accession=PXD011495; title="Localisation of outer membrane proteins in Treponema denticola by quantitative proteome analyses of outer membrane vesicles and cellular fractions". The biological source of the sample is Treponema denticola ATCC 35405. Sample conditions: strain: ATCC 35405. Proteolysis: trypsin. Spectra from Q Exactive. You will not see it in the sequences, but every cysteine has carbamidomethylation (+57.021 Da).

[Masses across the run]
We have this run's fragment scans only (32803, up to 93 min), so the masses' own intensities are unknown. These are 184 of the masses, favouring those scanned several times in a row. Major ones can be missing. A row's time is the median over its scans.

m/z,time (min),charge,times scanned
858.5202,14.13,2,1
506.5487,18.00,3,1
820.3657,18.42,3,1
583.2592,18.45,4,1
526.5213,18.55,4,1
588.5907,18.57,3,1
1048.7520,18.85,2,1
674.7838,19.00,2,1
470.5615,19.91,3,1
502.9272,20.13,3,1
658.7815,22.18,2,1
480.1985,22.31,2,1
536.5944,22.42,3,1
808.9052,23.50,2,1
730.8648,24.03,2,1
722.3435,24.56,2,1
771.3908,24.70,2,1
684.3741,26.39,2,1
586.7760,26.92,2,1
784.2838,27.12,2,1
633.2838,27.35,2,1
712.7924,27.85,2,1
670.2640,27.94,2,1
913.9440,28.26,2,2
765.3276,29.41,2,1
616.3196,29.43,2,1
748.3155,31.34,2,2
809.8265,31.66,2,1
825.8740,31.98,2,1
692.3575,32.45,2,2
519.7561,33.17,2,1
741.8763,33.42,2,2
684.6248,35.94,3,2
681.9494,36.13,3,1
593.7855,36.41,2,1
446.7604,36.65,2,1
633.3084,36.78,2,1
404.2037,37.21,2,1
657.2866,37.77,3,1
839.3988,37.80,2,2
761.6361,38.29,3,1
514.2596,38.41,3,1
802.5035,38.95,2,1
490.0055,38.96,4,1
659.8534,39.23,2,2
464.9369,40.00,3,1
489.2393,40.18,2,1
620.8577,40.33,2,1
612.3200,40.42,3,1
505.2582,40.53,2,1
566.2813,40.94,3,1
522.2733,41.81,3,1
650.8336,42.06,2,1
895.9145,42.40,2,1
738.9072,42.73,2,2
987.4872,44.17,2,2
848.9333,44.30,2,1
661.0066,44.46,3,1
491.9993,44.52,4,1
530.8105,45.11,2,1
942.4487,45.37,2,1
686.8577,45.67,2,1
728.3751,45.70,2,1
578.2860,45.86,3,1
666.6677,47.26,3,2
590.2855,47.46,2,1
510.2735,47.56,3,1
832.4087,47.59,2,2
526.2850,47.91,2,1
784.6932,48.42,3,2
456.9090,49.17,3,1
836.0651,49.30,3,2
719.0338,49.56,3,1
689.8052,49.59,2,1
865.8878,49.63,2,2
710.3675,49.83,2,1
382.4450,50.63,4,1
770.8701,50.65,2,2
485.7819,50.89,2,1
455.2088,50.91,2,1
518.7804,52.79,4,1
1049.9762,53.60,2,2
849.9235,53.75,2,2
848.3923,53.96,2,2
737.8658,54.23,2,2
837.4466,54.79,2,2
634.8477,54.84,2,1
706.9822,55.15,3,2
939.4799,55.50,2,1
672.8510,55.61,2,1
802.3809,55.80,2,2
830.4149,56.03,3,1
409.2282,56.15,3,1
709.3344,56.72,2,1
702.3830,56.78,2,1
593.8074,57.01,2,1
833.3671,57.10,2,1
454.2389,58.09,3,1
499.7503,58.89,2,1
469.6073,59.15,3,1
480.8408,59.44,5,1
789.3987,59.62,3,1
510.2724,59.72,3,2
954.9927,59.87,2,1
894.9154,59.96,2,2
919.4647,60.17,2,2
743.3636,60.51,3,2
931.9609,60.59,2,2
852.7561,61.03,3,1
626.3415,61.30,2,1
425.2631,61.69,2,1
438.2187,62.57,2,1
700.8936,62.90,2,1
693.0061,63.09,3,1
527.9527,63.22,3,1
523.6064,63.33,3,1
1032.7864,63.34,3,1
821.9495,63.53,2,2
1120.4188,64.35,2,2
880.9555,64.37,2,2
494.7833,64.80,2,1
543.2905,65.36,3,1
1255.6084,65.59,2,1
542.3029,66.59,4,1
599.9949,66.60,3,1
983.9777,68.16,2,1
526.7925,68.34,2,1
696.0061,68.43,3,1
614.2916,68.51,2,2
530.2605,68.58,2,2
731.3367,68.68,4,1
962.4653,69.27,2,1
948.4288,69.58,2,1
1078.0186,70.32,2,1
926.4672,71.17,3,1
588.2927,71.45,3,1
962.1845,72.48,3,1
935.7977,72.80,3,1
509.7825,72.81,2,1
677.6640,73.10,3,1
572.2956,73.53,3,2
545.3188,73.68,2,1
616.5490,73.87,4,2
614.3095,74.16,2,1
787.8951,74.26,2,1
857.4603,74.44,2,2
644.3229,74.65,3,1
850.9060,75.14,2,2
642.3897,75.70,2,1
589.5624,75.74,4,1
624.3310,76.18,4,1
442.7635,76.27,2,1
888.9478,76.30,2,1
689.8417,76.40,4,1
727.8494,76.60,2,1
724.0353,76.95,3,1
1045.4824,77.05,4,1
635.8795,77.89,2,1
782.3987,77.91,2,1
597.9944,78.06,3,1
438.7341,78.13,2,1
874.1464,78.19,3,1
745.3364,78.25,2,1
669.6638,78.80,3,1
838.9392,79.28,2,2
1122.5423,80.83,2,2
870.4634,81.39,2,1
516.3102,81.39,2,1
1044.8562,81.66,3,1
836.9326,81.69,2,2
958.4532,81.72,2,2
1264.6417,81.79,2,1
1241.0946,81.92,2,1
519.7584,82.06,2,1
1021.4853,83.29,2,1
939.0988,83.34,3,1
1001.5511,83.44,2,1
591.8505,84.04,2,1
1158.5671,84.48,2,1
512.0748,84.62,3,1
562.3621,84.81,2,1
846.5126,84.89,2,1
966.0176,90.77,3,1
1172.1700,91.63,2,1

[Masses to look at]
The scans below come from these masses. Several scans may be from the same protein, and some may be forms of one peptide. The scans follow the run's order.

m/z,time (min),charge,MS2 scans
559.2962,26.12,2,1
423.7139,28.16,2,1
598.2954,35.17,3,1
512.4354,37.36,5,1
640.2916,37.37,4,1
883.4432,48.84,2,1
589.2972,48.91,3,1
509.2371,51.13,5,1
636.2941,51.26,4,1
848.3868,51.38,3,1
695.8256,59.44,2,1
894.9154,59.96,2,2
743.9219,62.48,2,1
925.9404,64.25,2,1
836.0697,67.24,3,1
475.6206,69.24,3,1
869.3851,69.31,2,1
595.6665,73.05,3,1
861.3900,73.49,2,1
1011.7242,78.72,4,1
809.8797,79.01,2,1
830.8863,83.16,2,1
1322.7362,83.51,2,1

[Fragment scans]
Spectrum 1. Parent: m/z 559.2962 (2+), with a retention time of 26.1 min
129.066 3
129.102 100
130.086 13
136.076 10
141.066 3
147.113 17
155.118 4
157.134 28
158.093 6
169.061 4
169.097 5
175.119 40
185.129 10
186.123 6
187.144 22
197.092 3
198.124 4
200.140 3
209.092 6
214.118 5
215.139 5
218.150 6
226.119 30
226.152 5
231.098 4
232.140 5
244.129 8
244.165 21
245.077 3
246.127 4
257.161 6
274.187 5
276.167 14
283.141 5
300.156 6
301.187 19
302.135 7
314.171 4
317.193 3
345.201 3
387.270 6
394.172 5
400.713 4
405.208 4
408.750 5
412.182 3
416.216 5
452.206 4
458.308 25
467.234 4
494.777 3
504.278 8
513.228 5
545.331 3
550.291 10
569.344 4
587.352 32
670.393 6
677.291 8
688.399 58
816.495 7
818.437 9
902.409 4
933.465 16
Ranking:
- EGDKTEALVR: confident
Ions assigned: 688.399 y6, 175.119 y1, 587.352 y5, 458.308 y4, 550.291 precursor-H2O^2, 816.495 y7, 302.135 internal-TEA, 158.093 y1-NH3, 387.270 y3, 670.393 y6-H2O, 257.161 y2-NH3, 274.187 y2, 513.228 b5-H2O, 408.750 y7^2, 169.061 b2-H2O, 569.344 y5-H2O, 314.171 internal-EAL, 412.182 b4-H2O, 494.777 y9^2

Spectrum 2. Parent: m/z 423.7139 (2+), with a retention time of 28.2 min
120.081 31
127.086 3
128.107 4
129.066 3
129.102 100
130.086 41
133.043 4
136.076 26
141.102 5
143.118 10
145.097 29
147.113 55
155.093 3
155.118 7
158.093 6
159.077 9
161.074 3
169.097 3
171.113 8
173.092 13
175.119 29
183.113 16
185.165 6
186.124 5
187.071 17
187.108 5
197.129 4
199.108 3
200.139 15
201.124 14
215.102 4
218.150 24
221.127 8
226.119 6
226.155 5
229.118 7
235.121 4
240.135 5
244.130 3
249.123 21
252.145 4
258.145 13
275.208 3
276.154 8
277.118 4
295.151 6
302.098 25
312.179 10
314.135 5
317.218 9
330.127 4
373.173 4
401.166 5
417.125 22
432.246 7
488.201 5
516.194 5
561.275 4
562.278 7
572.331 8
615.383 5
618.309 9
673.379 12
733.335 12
Ranking:
- IDADDVAK: confident
Ions assigned: 129.102 y1-H2O, 147.113 y1, 130.086 y1-NH3, 302.098 internal-DAD, 218.150 y2, 417.125 internal-DADD, 200.139 y2-H2O, 201.124 a2, 733.335 y7, 618.309 y6, 317.218 y3, 432.246 y4, 229.118 b2, 401.166 internal-ADDV, 330.127 internal-DDV

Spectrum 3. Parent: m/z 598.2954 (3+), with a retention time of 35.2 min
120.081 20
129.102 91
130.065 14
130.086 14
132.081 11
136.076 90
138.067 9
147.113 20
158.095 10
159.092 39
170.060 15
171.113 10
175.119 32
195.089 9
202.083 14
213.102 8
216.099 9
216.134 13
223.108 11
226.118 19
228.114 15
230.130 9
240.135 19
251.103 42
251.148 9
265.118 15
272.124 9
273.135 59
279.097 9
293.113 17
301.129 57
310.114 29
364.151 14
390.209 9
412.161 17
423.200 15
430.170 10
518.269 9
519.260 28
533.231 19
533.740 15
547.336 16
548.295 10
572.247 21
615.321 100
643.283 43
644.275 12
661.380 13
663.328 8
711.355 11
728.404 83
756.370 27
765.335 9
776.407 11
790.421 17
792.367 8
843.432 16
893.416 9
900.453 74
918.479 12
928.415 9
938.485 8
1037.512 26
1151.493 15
Ranking:
- HYEAAALHGDIPQSQR: confident
Ions assigned: 615.321 y5, 136.076 Y immonium, 728.404 y6, 900.453 y8, 273.135 a2, 301.129 b2, 643.283 b6, 175.119 y1, 310.114 internal-HGD, 519.260 y9^2, 756.370 b7, 1037.512 y9, 572.247 b5, 226.118 internal-PQ, 293.113 internal-YE, 412.161 b3-H2O, 843.432 y7, 265.118 internal-YE-CO, 423.200 internal-LHGD, 364.151 internal-YEA, 430.170 b3, 272.124 internal-EAA, 390.209 y3, 216.099 internal-QS, 195.089 internal-HG, 518.269 y4, 251.148 internal-LH

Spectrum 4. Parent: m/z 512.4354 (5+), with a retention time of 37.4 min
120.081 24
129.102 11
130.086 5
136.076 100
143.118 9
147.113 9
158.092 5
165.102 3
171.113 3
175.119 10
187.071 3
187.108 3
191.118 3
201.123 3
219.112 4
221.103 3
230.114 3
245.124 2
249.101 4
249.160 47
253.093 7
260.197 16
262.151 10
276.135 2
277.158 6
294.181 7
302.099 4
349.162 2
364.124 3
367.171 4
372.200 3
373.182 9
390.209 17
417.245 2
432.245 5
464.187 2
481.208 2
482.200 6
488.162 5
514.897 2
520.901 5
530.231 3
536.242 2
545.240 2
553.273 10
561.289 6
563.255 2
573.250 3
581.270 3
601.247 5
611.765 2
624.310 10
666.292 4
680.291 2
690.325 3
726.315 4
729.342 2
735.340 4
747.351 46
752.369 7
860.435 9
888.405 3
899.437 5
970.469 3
Ranking:
- TQHDVEVM[+15.9949]THEAGHAFQAYQSR: confident
Ions assigned: 136.076 Y immonium, 120.081 F immonium, 390.209 y3, 262.151 y2, 175.119 y1, 553.273 y4, 624.310 y5, 373.182 y3-NH3, 253.093 internal-HD, 752.369 y6, 482.200 b4, 158.092 y1-NH3, 899.437 y7, 726.315 b13^2, 735.340 y6-NH3, 219.112 internal-AF, 367.171 b3, 191.118 internal-AF-CO, 230.114 b2, 530.231 b14^3, 372.200 y3-H2O, 970.469 y8, 581.270 b5, 349.162 b3-H2O, 536.242 y4-NH3, 276.135 internal-FQ, 245.124 y2-NH3, 563.255 b5-H2O, 481.208 internal-HDVE, 464.187 b4-H2O

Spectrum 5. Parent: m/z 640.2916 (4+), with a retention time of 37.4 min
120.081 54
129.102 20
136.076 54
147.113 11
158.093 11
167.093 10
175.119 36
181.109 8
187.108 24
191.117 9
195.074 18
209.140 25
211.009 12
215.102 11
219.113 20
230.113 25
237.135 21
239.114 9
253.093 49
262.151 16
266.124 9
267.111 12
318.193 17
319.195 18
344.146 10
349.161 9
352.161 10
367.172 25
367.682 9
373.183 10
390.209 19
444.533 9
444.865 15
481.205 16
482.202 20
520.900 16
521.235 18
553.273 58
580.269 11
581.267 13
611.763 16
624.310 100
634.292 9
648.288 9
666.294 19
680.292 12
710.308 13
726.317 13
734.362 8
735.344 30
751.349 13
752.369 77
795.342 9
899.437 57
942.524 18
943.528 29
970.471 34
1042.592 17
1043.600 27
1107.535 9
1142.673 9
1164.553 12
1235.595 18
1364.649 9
The same neutral mass as scan 4, in a different charge state and at about the same time. Recurring here: scan 4's y1, y2, y3, y4, y5, y6, y7 and y8.
Ranking:
- TQHDVEVM[+15.9949]THEAGHAFQAYQSR: confident
Ions assigned: 624.310 y5, 752.369 y6, 553.273 y4, 899.437 y7, 120.081 F immonium, 136.076 Y immonium, 253.093 internal-HD, 175.119 y1, 970.471 y8, 735.344 y6-NH3, 230.113 b2, 367.172 b3, 187.108 internal-DV-CO, 482.202 b4, 219.113 internal-AF, 390.209 y3, 1235.595 y11, 481.205 internal-HDVE, 262.151 y2, 710.308 b6, 726.317 b13^2, 581.267 b5, 751.349 y13^2, 267.111 internal-HE, 1164.553 y10, 158.093 y1-NH3, 215.102 internal-DV, 352.161 internal-HDV, 344.146 internal-DVE, 373.183 y3-NH3, 266.124 internal-QH, 367.682 y6-H2O^2, 349.161 b3-H2O, 191.117 internal-AF-CO, 795.342 b21^3, 1107.535 y9, 239.114 internal-TH, 734.362 y6-H2O

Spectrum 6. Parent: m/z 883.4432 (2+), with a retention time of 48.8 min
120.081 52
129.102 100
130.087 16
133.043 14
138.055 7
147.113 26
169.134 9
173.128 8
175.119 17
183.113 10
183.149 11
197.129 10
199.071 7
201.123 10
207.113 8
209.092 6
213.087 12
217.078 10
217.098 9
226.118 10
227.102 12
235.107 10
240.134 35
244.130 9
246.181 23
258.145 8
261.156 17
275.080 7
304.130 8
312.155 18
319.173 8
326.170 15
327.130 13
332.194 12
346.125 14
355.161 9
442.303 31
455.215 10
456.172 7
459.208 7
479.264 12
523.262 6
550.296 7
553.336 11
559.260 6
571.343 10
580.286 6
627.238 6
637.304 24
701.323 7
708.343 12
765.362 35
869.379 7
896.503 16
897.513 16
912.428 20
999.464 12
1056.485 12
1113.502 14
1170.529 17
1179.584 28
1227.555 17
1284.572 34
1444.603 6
Ranking:
- ISEEKPEQGFAAFANK: confident
Ions assigned: 129.102 y1-H2O, 120.081 F immonium, 1179.584 y11, 147.113 y1, 312.155 b3-H2O, 261.156 y2, 130.087 y1-NH3, 346.125 internal-SEE, 479.264 y4, 332.194 y3, 183.113 b2-H2O, 201.123 b2, 355.161 internal-PEQ, 244.130 y2-NH3, 173.128 a2, 550.296 y5, 459.208 b4

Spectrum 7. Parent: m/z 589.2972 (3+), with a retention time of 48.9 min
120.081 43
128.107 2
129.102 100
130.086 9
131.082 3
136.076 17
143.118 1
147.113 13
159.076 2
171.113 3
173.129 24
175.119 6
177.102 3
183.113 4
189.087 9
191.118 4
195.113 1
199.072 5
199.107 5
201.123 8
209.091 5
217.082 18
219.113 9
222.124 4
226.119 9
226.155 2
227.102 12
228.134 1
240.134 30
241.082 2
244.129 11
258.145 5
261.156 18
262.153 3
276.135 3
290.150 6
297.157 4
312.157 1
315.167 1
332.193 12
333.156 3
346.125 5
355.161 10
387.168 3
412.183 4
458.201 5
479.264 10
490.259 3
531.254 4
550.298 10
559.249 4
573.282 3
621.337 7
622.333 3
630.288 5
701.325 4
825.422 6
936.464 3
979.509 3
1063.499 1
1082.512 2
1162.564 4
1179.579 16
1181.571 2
Same neutral mass as scan 6, at another charge and at about the same time. Shared peaks include scan 6's b2, y1, y2, y3, y4, y5 and y11.
Ranking:
- ISEEKPEQGFAAFANK: confident
Ions assigned: 129.102 y1-H2O, 120.081 F immonium, 240.134 y4^2, 173.129 a2, 261.156 y2, 217.082 internal-SE, 1179.579 y11, 147.113 y1, 332.193 y3, 227.102 internal-PE, 244.129 y2-NH3, 550.298 y5, 479.264 y4, 355.161 internal-PEQ, 189.087 internal-SE-CO, 130.086 y1-NH3, 219.113 internal-FA, 201.123 b2, 621.337 y6, 290.150 internal-FAA, 825.422 y8, 199.107 internal-PE-CO, 199.072 internal-SE-H2O, 346.125 internal-SEE, 258.145 internal-EK, 630.288 internal-PEQGFA, 209.091 internal-PE-H2O, 183.113 b2-H2O, 412.183 internal-PEQG, 191.118 internal-FA-CO, 559.249 internal-PEQGF, 1162.564 y11-NH3, 573.282 b10^2, 131.082 y2^2, 936.464 y9-NH3, 333.156 internal-QGF, 276.135 internal-GFA, 226.155 internal-KP, 312.157 b3-H2O, 315.167 y3-NH3

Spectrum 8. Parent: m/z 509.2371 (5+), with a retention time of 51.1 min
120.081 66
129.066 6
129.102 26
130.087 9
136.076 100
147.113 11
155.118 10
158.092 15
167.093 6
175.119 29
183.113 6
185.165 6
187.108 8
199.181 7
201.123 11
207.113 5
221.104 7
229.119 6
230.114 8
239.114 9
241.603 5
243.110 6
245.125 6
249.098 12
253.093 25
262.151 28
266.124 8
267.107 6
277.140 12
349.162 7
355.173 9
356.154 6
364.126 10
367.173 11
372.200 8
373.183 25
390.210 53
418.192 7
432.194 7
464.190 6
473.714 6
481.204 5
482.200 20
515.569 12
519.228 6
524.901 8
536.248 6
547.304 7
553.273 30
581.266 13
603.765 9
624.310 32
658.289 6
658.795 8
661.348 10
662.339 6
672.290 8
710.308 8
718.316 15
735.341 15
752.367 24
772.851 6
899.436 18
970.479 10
Relative to scan 5, the neutral mass is about 15.99 Da lighter. The peaks in common include scan 5's y1, y2, y3, y4, y5, y6, y7 and y8. Moved by the same mass, divided by the ion's charge: that scan's b13^2 to 718.316.
Ranking:
- TQHDVEVMTHEAGHAFQAYQSR: confident
Ions assigned: 136.076 Y immonium, 120.081 F immonium, 390.210 y3, 624.310 y5, 553.273 y4, 175.119 y1, 262.151 y2, 373.183 y3-NH3, 253.093 internal-HD, 752.367 y6, 482.200 b4, 899.436 y7, 735.341 y6-NH3, 718.316 b13^2, 158.092 y1-NH3, 581.266 b5, 249.098 internal-HE-H2O, 277.140 y4^2, 367.173 b3, 201.123 internal-VE-CO, 970.479 y8, 239.114 internal-TH, 524.901 b14^3, 372.200 y3-H2O, 710.308 b6, 230.114 b2, 266.124 internal-QH, 221.104 internal-TH-H2O, 349.162 b3-H2O, 536.248 y4-NH3, 245.125 y2-NH3, 267.107 internal-HE, 229.119 internal-VE, 129.066 internal-AG, 464.190 b4-H2O, 481.204 internal-HDVE, 241.603 b4^2

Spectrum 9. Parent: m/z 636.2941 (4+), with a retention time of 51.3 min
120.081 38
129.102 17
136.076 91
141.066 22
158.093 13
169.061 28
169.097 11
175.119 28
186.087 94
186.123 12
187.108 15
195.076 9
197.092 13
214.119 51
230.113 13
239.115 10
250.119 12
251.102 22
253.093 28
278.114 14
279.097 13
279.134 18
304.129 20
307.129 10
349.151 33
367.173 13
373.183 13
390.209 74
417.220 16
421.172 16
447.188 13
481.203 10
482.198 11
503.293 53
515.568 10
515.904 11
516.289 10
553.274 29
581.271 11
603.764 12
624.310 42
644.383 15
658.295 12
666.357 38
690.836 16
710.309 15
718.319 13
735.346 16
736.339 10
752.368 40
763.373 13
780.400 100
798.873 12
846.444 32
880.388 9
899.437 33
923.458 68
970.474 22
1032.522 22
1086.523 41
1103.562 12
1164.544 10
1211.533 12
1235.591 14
The same neutral mass as scan 8, at another charge and at about the same time. Shared peaks include scan 8's b13^2, y1, y3, y4, y5, y6, y7 and y8.
Ranking:
- TQHDVEVMTHEAGHAFQAYQSR: confident
Ions assigned: 136.076 Y immonium, 390.209 y3, 624.310 y5, 752.368 y6, 120.081 F immonium, 899.437 y7, 553.274 y4, 175.119 y1, 970.474 y8, 735.346 y6-NH3, 710.309 b6, 1235.591 y11, 367.173 b3, 718.319 b13^2, 373.183 y3-NH3, 230.113 b2, 158.093 y1-NH3, 581.271 b5, 482.198 b4, 1164.544 y10, 481.203 internal-HDVE

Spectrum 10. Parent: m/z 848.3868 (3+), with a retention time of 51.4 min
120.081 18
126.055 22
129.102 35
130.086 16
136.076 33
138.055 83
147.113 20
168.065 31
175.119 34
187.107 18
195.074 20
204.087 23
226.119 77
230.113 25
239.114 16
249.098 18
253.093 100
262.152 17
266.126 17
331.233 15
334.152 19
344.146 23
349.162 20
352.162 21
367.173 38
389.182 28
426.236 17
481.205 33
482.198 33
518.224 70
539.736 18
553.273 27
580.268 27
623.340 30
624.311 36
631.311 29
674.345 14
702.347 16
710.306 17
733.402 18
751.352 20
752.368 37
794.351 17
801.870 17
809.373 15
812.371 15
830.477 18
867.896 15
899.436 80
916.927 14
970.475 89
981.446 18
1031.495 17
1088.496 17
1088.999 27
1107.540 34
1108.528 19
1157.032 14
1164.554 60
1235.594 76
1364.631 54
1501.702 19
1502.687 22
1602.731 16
Ranking:
- TQHDVEVMTHEAGHAFQAYQSR via the M+1 peak: confident
Ions assigned: 253.093 internal-HD, 970.475 y8, 899.436 y7, 1235.594 y11, 1164.554 y10, 1364.631 y12, 367.173 b3, 752.368 y6, 624.311 y5, 1107.540 y9, 175.119 y1, 482.198 b4, 136.076 Y immonium, 481.205 internal-HDVE, 1088.999 y19^2 iso1, 553.273 y4, 230.113 b2, 344.146 internal-DVE, 352.162 internal-HDV, 349.162 b3-H2O, 751.352 y13^2, 1501.702 y13, 120.081 F immonium, 981.446 y17^2, 1088.496 y19^2, 266.126 internal-QH, 801.870 y14^2, 710.306 b6, 262.152 y2, 1602.731 y14, 239.114 internal-TH, 809.373 b7, 1157.032 y20^2, 916.927 y16^2

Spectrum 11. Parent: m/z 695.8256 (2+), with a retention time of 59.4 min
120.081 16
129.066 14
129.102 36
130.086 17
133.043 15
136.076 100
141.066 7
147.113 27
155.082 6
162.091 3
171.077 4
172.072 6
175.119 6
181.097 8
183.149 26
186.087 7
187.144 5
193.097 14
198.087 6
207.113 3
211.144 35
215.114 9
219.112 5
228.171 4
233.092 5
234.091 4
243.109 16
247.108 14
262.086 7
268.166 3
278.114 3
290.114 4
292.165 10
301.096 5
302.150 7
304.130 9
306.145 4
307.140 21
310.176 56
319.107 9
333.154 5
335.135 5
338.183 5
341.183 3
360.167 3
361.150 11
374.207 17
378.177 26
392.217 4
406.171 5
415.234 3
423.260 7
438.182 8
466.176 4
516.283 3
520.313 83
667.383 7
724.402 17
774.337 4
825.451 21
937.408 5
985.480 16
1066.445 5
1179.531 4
Ranking:
- AGGGYCTGFPLYK: confident
Ions assigned: 136.076 Y immonium, 520.313 y4, 310.176 y2, 129.102 y1-H2O, 211.144 internal-PL, 147.113 y1, 378.177 a5, 183.149 internal-PL-CO, 825.451 y7, 374.207 internal-PLY, 724.402 y6, 130.086 y1-NH3, 243.109 b4, 120.081 F immonium, 985.480 y8, 133.043 C(cam) immonium, 129.066 b2, 292.165 y2-H2O, 319.107 internal-CTG, 215.114 a4, 423.260 y3, 186.087 b3, 667.383 y5, 262.086 internal-CT, 302.150 internal-GFP, 172.072 internal-GGG, 335.135 internal-GGGY, 406.171 b5, 301.096 internal-CTG-H2O, 466.176 internal-CTGF, 306.145 internal-TGF, 234.091 internal-CT-CO, 278.114 internal-GGY, 415.234 internal-GFPL

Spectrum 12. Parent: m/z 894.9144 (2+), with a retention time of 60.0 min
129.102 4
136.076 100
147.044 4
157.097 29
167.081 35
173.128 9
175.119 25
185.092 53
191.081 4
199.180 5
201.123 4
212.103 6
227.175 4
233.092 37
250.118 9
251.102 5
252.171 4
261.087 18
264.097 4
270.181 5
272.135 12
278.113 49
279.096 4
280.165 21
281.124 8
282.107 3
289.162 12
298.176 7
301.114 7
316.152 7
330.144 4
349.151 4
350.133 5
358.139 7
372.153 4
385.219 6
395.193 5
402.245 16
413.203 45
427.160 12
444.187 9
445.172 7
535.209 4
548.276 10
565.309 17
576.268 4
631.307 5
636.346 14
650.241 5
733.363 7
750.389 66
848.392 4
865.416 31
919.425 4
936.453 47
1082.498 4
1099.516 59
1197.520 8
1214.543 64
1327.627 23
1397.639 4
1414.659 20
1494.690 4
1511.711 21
Ranking:
- YNPSIDYADNAYLNR: confident
Ions assigned: 136.076 Y immonium, 750.389 y6, 1214.543 y10, 1099.516 y9, 185.092 internal-PS, 278.113 b2, 936.453 y8, 413.203 internal-PSID, 167.081 internal-PS-H2O, 865.416 y7, 157.097 internal-PS-CO, 175.119 y1, 1327.627 y11, 1511.711 y13, 280.165 internal-PSI-H2O, 1414.659 y12, 261.087 b2-NH3, 565.309 y4, 402.245 y3, 636.346 y5, 289.162 y2, 272.135 y2-NH3, 173.128 internal-SI-CO, 444.187 b4-H2O, 250.118 a2, 1197.520 y10-NH3, 316.152 internal-SID, 445.172 b4-NH3, 298.176 internal-PSI, 301.114 internal-ADN, 733.363 y6-NH3, 358.139 b3-NH3, 385.219 y3-NH3, 212.103 internal-NP, 251.102 internal-DY-CO, 350.133 internal-DYA, 848.392 y7-NH3, 372.153 internal-ADNA, 201.123 internal-SI, 1494.690 y13-NH3, 349.151 internal-NAY, 1397.639 y12-NH3, 1082.498 y9-NH3, 576.268 internal-PSIDY, 919.425 y8-NH3, 279.096 internal-DY

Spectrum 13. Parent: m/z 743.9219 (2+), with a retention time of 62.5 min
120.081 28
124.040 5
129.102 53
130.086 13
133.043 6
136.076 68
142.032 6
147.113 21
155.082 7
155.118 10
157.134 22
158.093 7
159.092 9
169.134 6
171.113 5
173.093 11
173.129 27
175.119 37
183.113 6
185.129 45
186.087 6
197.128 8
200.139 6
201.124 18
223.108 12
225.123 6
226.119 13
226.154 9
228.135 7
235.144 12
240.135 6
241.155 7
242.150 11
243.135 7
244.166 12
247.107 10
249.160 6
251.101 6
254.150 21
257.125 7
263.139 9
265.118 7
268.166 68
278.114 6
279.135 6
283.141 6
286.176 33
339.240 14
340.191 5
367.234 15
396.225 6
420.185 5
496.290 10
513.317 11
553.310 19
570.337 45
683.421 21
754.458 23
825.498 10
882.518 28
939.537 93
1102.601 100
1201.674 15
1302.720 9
Ranking:
- IATVYGGAAIGPQLR: confident
Ions assigned: 1102.601 y11, 939.537 y10, 136.076 Y immonium, 268.166 b3-H2O, 570.337 y5, 185.129 b2, 175.119 y1, 286.176 b3, 882.518 y9, 173.129 internal-TV-CO, 754.458 y7, 157.134 a2, 683.421 y6, 553.310 y5-NH3, 201.124 internal-TV, 1201.674 y12, 367.234 b4-H2O, 226.119 internal-PQ, 235.144 internal-VY-CO, 242.150 internal-QL, 513.317 y4, 173.093 internal-AT, 825.498 y8, 496.290 y4-NH3, 263.139 internal-VY, 1302.720 y13, 158.093 y1-NH3, 155.082 internal-GP, 257.125 internal-GGAA, 396.225 internal-IGPQ, 278.114 internal-YGG, 183.113 internal-TV-H2O, 283.141 internal-GPQ, 186.087 internal-GGA, 171.113 internal-IG

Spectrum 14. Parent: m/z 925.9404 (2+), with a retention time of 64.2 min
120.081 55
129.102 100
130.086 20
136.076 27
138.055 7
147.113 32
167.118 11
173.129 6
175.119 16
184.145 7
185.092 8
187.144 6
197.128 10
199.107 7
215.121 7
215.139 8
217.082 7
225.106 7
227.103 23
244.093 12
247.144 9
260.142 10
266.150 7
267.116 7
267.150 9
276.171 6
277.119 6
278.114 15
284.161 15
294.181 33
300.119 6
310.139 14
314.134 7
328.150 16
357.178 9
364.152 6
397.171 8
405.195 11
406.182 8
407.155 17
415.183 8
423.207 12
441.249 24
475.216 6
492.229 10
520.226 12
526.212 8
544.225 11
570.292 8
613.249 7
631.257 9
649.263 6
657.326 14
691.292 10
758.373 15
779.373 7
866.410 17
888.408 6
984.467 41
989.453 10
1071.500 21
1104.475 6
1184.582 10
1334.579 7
Ranking:
- KMYNELSPETSEFFK via the M+1 peak: confident
Ions assigned: 129.102 y1-H2O, 120.081 F immonium, 984.467 y8, 294.181 y2, 147.113 y1, 136.076 Y immonium, 441.249 y3, 227.103 internal-PE, 1071.500 y9, 130.086 y1-NH3, 866.410 b7, 407.155 internal-YNE, 328.150 internal-PET, 278.114 internal-YN, 758.373 y6, 310.139 internal-PET-H2O, 657.326 y5, 520.226 b4-NH3, 244.093 internal-NE, 423.207 b3, 405.195 b3-H2O, 544.225 internal-PETSE, 1184.582 y10, 691.292 internal-PETSEF, 260.142 b2, 357.178 internal-NEL, 570.292 y4, 415.183 internal-SPET, 185.092 internal-SP, 406.182 b3-NH3, 217.082 internal-SE, 779.373 b6, 314.134 internal-SPE, 199.107 internal-PE-CO, 364.152 internal-SEF, 276.171 y2-H2O, 649.263 b5-NH3, 277.119 internal-EF

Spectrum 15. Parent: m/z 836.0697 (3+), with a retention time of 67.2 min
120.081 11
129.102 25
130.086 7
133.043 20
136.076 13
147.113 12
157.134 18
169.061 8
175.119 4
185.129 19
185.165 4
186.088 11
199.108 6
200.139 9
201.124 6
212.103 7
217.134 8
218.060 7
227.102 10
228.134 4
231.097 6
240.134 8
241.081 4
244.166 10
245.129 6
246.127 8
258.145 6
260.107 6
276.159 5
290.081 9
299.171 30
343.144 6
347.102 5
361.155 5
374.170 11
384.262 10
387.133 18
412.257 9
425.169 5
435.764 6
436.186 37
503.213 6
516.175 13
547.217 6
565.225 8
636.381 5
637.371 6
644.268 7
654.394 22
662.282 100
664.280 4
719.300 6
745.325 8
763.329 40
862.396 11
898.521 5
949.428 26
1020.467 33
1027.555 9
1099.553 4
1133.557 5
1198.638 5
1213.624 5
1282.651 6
Ranking:
- LANLKNPFEEGCIASVTPECEK: confident
Ions assigned: 662.282 y5, 763.329 y6, 436.186 y3, 1020.467 y9, 299.171 b3, 949.428 y8, 129.102 y1-H2O, 654.394 b6, 133.043 C(cam) immonium, 185.129 b2, 157.134 a2, 387.133 internal-PEC, 516.175 internal-PECE, 147.113 y1, 862.396 y7, 374.170 internal-PFE, 120.081 F immonium, 186.088 internal-AN, 227.102 internal-PE, 384.262 a4, 290.081 internal-EC, 1027.555 b9, 200.139 internal-NL-CO, 412.257 b4, 217.134 internal-PF-CO, 565.225 y4, 745.325 y6-H2O, 212.103 internal-NP, 218.060 internal-GC, 130.086 y1-NH3, 644.268 y5-H2O, 503.213 internal-PFEE, 637.371 b6-NH3, 201.124 internal-VT, 245.129 internal-PF, 199.108 internal-TP, 547.217 y4-H2O, 258.145 y2-H2O, 347.102 internal-EGC, 1133.557 y10, 276.159 y2, 1213.624 b11, 898.521 b8, 636.381 b6-H2O, 228.134 internal-NL

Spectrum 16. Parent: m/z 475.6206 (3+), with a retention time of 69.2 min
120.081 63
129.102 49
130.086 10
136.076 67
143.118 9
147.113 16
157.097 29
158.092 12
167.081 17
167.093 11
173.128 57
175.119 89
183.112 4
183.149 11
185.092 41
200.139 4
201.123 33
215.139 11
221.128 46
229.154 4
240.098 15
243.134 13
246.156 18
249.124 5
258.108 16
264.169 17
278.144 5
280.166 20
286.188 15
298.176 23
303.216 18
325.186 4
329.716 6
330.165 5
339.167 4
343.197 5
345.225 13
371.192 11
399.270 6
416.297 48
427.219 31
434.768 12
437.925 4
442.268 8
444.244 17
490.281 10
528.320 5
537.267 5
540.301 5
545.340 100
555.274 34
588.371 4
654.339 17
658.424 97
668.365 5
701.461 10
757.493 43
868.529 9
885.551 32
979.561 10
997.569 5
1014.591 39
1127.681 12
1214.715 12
Ranking:
- IPSIEQVIEIKR: confident
Ions assigned: 545.340 y4, 658.424 y5, 175.119 y1, 173.128 internal-SI-CO, 416.297 y3, 757.493 y6, 185.092 internal-PS, 1014.591 y8, 555.274 internal-PSIEQ, 201.123 internal-SI, 885.551 y7, 427.219 internal-PSIE, 157.097 internal-PS-CO, 298.176 b3, 280.166 b3-H2O, 303.216 y2, 264.169 y4-H2O^2, 167.081 internal-PS-H2O, 258.108 internal-EQ, 286.188 y2-NH3, 240.098 internal-EQ-H2O, 243.134 internal-IE, 1127.681 y9, 158.092 y1-NH3, 1214.715 y10, 434.768 y7-NH3^2, 183.149 a2, 215.139 internal-IE-CO, 371.192 internal-IEQ, 868.529 y7-NH3, 329.716 y5^2, 399.270 y3-NH3, 997.569 y8-NH3, 540.301 b5, 668.365 b6, 528.320 y4-NH3, 330.165 internal-SIE, 183.112 internal-SI-H2O, 200.139 y3-NH3^2, 437.925 y11^3

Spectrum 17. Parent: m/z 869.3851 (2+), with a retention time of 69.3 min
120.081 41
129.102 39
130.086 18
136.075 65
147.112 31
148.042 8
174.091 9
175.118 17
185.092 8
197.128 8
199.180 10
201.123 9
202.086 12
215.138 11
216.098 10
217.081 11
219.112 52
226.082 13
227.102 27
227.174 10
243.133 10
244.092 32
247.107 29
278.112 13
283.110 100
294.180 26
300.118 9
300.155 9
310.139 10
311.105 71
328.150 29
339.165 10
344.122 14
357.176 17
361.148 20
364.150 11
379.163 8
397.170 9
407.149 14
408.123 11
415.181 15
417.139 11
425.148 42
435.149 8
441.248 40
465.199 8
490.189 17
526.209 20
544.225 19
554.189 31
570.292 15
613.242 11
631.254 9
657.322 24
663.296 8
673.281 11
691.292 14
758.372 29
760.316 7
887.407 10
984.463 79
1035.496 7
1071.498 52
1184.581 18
Ranking:
- M[+15.9949]YNELSPETSEFFK: confident
Ions assigned: 283.110 a2, 984.463 y8, 311.105 b2, 136.075 Y immonium, 1071.498 y9, 425.148 b3, 120.081 F immonium, 441.248 y3, 129.102 y1-H2O, 244.092 internal-NE, 554.189 b4, 147.112 y1, 247.107 b2-CH4SO, 758.372 y6, 328.150 internal-PET, 227.102 internal-PE, 294.180 y2, 657.322 y5, 361.148 b3-CH4SO, 544.225 internal-PETSE, 1184.581 y10, 130.086 y1-NH3, 490.189 b4-CH4SO, 357.176 internal-NEL, 570.292 y4, 415.181 internal-SPET, 691.292 internal-PETSEF, 226.082 internal-NE-H2O, 278.112 internal-YN, 215.138 internal-EL-CO, 408.123 b3-NH3, 364.150 internal-SEF, 217.081 internal-SE, 887.407 y7, 339.165 internal-NEL-H2O, 216.098 internal-NE-CO, 243.133 internal-EL, 310.139 internal-PET-H2O, 201.123 internal-LS, 465.199 internal-TSEF, 185.092 internal-SP

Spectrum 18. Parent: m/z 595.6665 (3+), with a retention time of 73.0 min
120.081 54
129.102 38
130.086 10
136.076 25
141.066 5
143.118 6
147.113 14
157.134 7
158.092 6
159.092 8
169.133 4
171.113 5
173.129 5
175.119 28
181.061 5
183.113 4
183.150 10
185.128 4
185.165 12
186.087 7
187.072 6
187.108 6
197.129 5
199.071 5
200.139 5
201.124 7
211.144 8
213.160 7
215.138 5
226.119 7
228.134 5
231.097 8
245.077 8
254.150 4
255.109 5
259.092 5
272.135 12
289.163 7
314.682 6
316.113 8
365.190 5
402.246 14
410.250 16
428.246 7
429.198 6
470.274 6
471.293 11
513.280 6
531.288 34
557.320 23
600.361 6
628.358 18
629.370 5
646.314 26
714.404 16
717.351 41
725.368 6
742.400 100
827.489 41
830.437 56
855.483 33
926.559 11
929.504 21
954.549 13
Ranking:
- RGPVFANIVLADEINR via the M+1 peak: confident
Ions assigned: 742.400 b7, 830.437 y7, 120.081 F immonium, 827.489 a8, 717.351 y6, 531.288 y4, 855.483 b8, 175.119 y1, 646.314 y5, 557.320 b5, 929.504 y8, 628.358 b6, 410.250 b4, 714.404 a7, 402.246 y3, 954.549 b9, 185.165 internal-IV-CO, 272.135 y2-NH3, 926.559 a9, 316.113 internal-ADE, 245.077 internal-DE, 289.163 y2, 213.160 internal-IV, 428.246 b8^2, 186.087 internal-AN, 157.134 internal-LA-CO, 158.092 y1-NH3, 187.072 internal-AD, 725.368 b7-NH3, 429.198 internal-LADE, 600.361 a6, 314.682 b6^2, 513.280 y4-H2O, 200.139 internal-NI-CO, 228.134 internal-NI, 197.129 internal-PV, 169.133 internal-PV-CO, 254.150 internal-GPV, 185.128 internal-LA

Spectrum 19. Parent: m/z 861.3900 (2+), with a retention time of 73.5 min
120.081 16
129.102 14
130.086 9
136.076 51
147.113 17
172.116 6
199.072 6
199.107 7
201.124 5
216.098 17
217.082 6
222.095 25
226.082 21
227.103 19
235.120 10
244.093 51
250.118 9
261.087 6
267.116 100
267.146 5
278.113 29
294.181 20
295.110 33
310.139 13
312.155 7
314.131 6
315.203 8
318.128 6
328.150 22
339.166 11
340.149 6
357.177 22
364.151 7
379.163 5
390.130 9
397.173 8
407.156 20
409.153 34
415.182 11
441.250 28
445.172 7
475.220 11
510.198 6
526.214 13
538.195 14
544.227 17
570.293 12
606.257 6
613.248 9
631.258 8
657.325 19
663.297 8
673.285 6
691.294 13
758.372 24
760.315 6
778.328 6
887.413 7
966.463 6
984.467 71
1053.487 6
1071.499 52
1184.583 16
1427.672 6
Compared with scan 17, the neutral mass is about 15.99 Da lighter. Shared peaks include scan 17's y3, y4, y5, y6, y7, y8, y9 and y10. Shifted by that mass: that scan's b2 to 295.110, b3 to 409.153, b4 to 538.195.
Ranking:
- MYNELSPETSEFFK: confident
Ions assigned: 267.116 a2, 984.467 y8, 1071.499 y9, 244.093 internal-NE, 136.076 Y immonium, 409.153 b3, 295.110 b2, 278.113 internal-YN, 441.250 y3, 758.372 y6, 328.150 internal-PET, 357.177 internal-NEL, 226.082 internal-NE-H2O, 407.156 internal-YNE, 294.181 y2, 657.325 y5, 227.103 internal-PE, 147.113 y1, 216.098 internal-NE-CO, 544.227 internal-PETSE, 1184.583 y10, 120.081 F immonium, 538.195 b4, 129.102 y1-H2O, 310.139 internal-PET-H2O, 691.294 internal-PETSEF, 570.293 y4, 415.182 internal-SPET, 339.166 internal-NEL-H2O, 250.118 internal-YN-CO, 130.086 y1-NH3, 364.151 internal-SEF, 887.413 y7, 199.107 internal-PE-CO, 966.463 y8-H2O, 510.198 a4, 199.072 internal-SE-H2O, 1427.672 y12, 318.128 internal-ETS, 217.082 internal-SE, 1053.487 y9-H2O, 201.124 internal-LS

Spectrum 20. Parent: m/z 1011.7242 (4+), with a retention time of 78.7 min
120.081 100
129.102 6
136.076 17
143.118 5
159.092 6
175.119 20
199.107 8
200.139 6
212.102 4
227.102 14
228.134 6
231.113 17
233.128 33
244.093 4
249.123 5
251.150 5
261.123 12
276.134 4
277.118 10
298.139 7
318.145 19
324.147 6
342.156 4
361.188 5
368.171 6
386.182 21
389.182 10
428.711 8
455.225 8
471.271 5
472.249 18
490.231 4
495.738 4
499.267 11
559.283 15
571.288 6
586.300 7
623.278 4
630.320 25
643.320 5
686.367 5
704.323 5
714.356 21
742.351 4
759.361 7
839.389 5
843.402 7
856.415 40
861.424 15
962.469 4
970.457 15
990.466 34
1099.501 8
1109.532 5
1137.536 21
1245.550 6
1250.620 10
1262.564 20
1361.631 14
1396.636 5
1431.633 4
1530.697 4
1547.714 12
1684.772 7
Ranking:
- FTHLSGAFEFLPYGATVDEFQHWVYENPEASPAER via the M+2 peak: confident
Ions assigned: 120.081 F immonium, 856.415 y8, 990.466 b9, 233.128 internal-PY-CO, 630.320 y6, 714.356 b7, 386.182 b3, 1137.536 b10, 175.119 y1, 1262.564 y11, 318.145 internal-PYG, 472.249 y4, 231.113 b2-H2O, 136.076 Y immonium, 970.457 y9, 861.424 b8, 559.283 y5, 227.102 internal-PE, 1361.631 y12, 261.123 internal-PY, 1547.714 y13, 499.267 b4, 1250.620 b11, 277.118 internal-FE, 389.182 internal-PYGA, 1099.501 y10, 199.107 internal-PE-CO, 428.711 y8^2, 455.225 y4-NH3, 759.361 y7, 1684.772 y14, 298.139 internal-PEA, 586.300 b5, 368.171 b3-H2O, 324.147 internal-HW, 159.092 W immonium, 251.150 internal-HL, 1396.636 y24^2, 471.271 a4, 249.123 b2, 839.389 y8-NH3, 643.320 b6, 495.738 b9^2, 1530.697 y13-NH3, 276.134 internal-FQ, 212.102 internal-NP, 623.278 y11-NH3^2, 962.469 a9, 244.093 internal-EN, 490.231 internal-PYGAT

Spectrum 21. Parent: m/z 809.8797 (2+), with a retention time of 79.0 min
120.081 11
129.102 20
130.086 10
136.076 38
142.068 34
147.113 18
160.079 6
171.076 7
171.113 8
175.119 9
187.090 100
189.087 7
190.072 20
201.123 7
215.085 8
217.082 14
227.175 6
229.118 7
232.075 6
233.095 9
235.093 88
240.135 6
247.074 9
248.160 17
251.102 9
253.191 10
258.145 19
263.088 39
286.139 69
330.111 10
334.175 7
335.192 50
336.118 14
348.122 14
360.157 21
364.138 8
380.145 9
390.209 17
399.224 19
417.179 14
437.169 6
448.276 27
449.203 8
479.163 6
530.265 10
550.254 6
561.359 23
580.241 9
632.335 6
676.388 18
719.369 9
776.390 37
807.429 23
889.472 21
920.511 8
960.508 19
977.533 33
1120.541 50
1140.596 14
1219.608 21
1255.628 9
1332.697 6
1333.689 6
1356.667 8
Ranking:
- MMTDYGLMDLLSTK: confident
Ions assigned: 235.093 a2, 335.192 y3, 263.088 b2, 136.076 Y immonium, 977.533 y9, 448.276 y4, 807.429 y7, 561.359 y5, 360.157 internal-LMD, 129.102 y1-H2O, 960.508 y9-NH3, 676.388 y6, 147.113 y1, 248.160 y2, 336.118 internal-DYG, 1140.596 y10, 348.122 internal-MTD, 417.179 internal-GLMD, 330.111 internal-MTD-H2O, 130.086 y1-NH3, 380.145 internal-TDY, 1255.628 y11, 364.138 b3, 920.511 y8, 1356.667 y12, 449.203 internal-DYGL, 334.175 internal-YGL, 479.163 b4, 437.169 internal-TDYG
Likely co-fragmented peptide: DGILVCALGSLESAGR/2 at m/z 809.42, with 175.119 y1, 286.139 b3, 390.209 y4, 399.224 b4, 632.335 y6, 719.369 y7, 776.390 y8, 889.472 y9, 1120.541 y11, 1219.608 y12, 1332.697 y13

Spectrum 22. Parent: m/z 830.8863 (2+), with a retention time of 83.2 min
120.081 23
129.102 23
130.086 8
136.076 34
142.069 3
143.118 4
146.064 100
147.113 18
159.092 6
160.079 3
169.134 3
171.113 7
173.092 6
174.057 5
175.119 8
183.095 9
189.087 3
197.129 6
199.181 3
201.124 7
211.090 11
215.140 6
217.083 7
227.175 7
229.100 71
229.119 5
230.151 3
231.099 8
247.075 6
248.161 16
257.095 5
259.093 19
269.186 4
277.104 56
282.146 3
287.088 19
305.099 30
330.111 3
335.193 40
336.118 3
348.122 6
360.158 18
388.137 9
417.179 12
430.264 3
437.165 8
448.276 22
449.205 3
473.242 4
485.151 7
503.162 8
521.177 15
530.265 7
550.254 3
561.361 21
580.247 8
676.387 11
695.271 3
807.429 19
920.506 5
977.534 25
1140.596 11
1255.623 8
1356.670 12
Compared with scan 21, this peptide measures about 42.01 Da heavier. The peaks in common include scan 21's y5, y6, y7, y8, y9, y10, y11 and y12. Shifted by that mass: that scan's b2 to 305.099, b4 to 521.177.
Ranking:
- [+42.0106]-MMTDYGLMDLLSTK: fairly confident
Ions assigned: 146.064 a1, 277.104 a2, 335.193 y3, 136.076 Y immonium, 305.099 b2, 977.534 y9, 129.102 y1-H2O, 448.276 y4, 561.361 y5, 287.088 b2-H2O, 807.429 y7, 360.158 internal-LMD, 147.113 y1, 248.161 y2, 521.177 b4, 417.179 internal-GLMD, 1356.670 y12, 676.387 y6, 1140.596 y10, 388.137 b3-H2O, 1255.623 y11, 130.086 y1-NH3, 437.165 internal-TDYG, 503.162 b4-H2O, 227.175 internal-LL, 201.124 internal-LS, 217.083 internal-TD, 171.113 internal-GL, 348.122 internal-MTD, 247.075 internal-MD, 229.119 internal-DL, 920.506 y8, 174.057 b1, 473.242 internal-LMDL, 143.118 internal-GL-CO, 230.151 y2-H2O, 330.111 internal-MTD-H2O, 430.264 y4-H2O, 336.118 internal-DYG, 189.087 internal-ST, 199.181 internal-LL-CO, 449.205 internal-DYGL

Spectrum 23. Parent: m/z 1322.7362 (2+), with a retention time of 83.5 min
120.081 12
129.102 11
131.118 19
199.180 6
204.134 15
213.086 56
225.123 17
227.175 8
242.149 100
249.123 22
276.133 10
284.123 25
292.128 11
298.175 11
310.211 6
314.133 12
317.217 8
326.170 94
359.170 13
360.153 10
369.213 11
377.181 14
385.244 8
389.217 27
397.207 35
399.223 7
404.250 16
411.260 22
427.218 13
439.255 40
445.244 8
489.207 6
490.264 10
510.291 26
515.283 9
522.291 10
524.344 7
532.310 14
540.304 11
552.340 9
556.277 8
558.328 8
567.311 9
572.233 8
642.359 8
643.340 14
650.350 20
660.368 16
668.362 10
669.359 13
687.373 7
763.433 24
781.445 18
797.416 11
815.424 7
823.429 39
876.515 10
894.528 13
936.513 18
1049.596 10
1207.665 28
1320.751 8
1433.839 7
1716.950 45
Ranking:
- IQFTPDLLPADLIGTLIYQQSIGK: confident
Ions assigned: 242.149 b2, 326.170 internal-PDL, 1716.950 y16, 439.255 internal-PDLL, 823.429 y7, 397.207 internal-LPAD, 1207.665 y11, 389.217 b3, 510.291 internal-PADLI, 284.123 internal-PAD, 936.513 y8, 225.123 b2-NH3, 404.250 y4, 660.368 y6, 204.134 y2, 532.310 y5, 377.181 internal-QFT, 643.340 y6-NH3, 427.218 internal-TPDL, 359.170 internal-QFT-H2O, 120.081 F immonium, 314.133 internal-TPD, 129.102 y1-H2O, 797.416 b7-H2O, 490.264 b4, 1049.596 y9, 515.283 y5-NH3, 567.311 internal-PADLIG, 385.244 internal-LIGT, 642.359 y6-H2O, 1320.751 y12, 317.217 y3, 1433.839 y13, 399.223 internal-DLIG, 815.424 b7

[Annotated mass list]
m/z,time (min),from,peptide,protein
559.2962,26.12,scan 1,EGDKTEALVR,"ATP-dependent RNA helicase, DEAD/DEAH box family (Q73KV8)"
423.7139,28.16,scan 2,IDADDVAK,"ATP-dependent RNA helicase, DEAD/DEAH box family (Q73KV8)"
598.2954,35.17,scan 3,HYEAAALHGDIPQSQR,"ATP-dependent RNA helicase, DEAD/DEAH box family (Q73KV8)"
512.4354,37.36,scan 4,TQHDVEVM[+15.9949]THEAGHAFQAYQSR,"Oligoendopeptidase F, putative (Q73J38)"
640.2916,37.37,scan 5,TQHDVEVM[+15.9949]THEAGHAFQAYQSR,"Oligoendopeptidase F, putative (Q73J38)"
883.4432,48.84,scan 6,ISEEKPEQGFAAFANK,"ATP-dependent RNA helicase, DEAD/DEAH box family (Q73KV8)"
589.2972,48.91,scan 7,ISEEKPEQGFAAFANK,"ATP-dependent RNA helicase, DEAD/DEAH box family (Q73KV8)"
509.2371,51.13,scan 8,TQHDVEVMTHEAGHAFQAYQSR,"Oligoendopeptidase F, putative (Q73J38)"
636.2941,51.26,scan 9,TQHDVEVMTHEAGHAFQAYQSR,"Oligoendopeptidase F, putative (Q73J38)"
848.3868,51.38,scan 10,TQHDVEVMTHEAGHAFQAYQSR via the M+1 peak,"Oligoendopeptidase F, putative (Q73J38)"
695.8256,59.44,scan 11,AGGGYCTGFPLYK,"Oligoendopeptidase F, putative (Q73J38)"
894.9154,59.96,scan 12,YNPSIDYADNAYLNR,"Oligoendopeptidase F, putative (Q73J38)"
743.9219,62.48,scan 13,IATVYGGAAIGPQLR,"ATP-dependent RNA helicase, DEAD/DEAH box family (Q73KV8)"
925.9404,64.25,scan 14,KMYNELSPETSEFFK via the M+1 peak,"Oligoendopeptidase F, putative (Q73J38)"
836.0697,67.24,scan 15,LANLKNPFEEGCIASVTPECEK,"Oligoendopeptidase F, putative (Q73J38)"
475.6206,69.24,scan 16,IPSIEQVIEIKR,"ATP-dependent RNA helicase, DEAD/DEAH box family (Q73KV8)"
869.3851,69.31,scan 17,M[+15.9949]YNELSPETSEFFK,"Oligoendopeptidase F, putative (Q73J38)"
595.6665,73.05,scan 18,RGPVFANIVLADEINR via the M+1 peak,"ATPase, AAA family (Q73QX4)"
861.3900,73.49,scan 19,MYNELSPETSEFFK,"Oligoendopeptidase F, putative (Q73J38)"
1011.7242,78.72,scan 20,FTHLSGAFEFLPYGATVDEFQHWVYENPEASPAER via the M+2 peak,"Oligoendopeptidase F, putative (Q73J38)"
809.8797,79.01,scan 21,MMTDYGLMDLLSTK,"Oligoendopeptidase F, putative (Q73J38)"
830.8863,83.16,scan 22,[+42.0106]-MMTDYGLMDLLSTK,"Oligoendopeptidase F, putative (Q73J38)"
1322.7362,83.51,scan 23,IQFTPDLLPADLIGTLIYQQSIGK,"ATPase, AAA family (Q73QX4)"

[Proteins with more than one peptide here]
- Scans 1, 2, 3, 6, 7, 13 and 16: 6 peptides of ATP-dependent RNA helicase, DEAD/DEAH box family (TDE_2109, Q73KV8). These scans cover residues 103-117, 226-235, 253-260, 266-281, 370-381 and 396-411 of its 570 residues.
- Scans 4, 5, 8, 9, 10, 11, 12, 14, 15, 17, 19, 20, 21 and 22: 8 peptides of Oligoendopeptidase F, putative (TDE_2738, Q73J38). These scans cover residues 305-333, 336-348, 359-380, 423-457, 468-482 and 545-566 of its 576 residues.
- Scans 18 and 23: 2 peptides of ATPase, AAA family (TDE_0319, Q73QX4). These scans cover residues 69-92 and 97-112 of its 335 residues.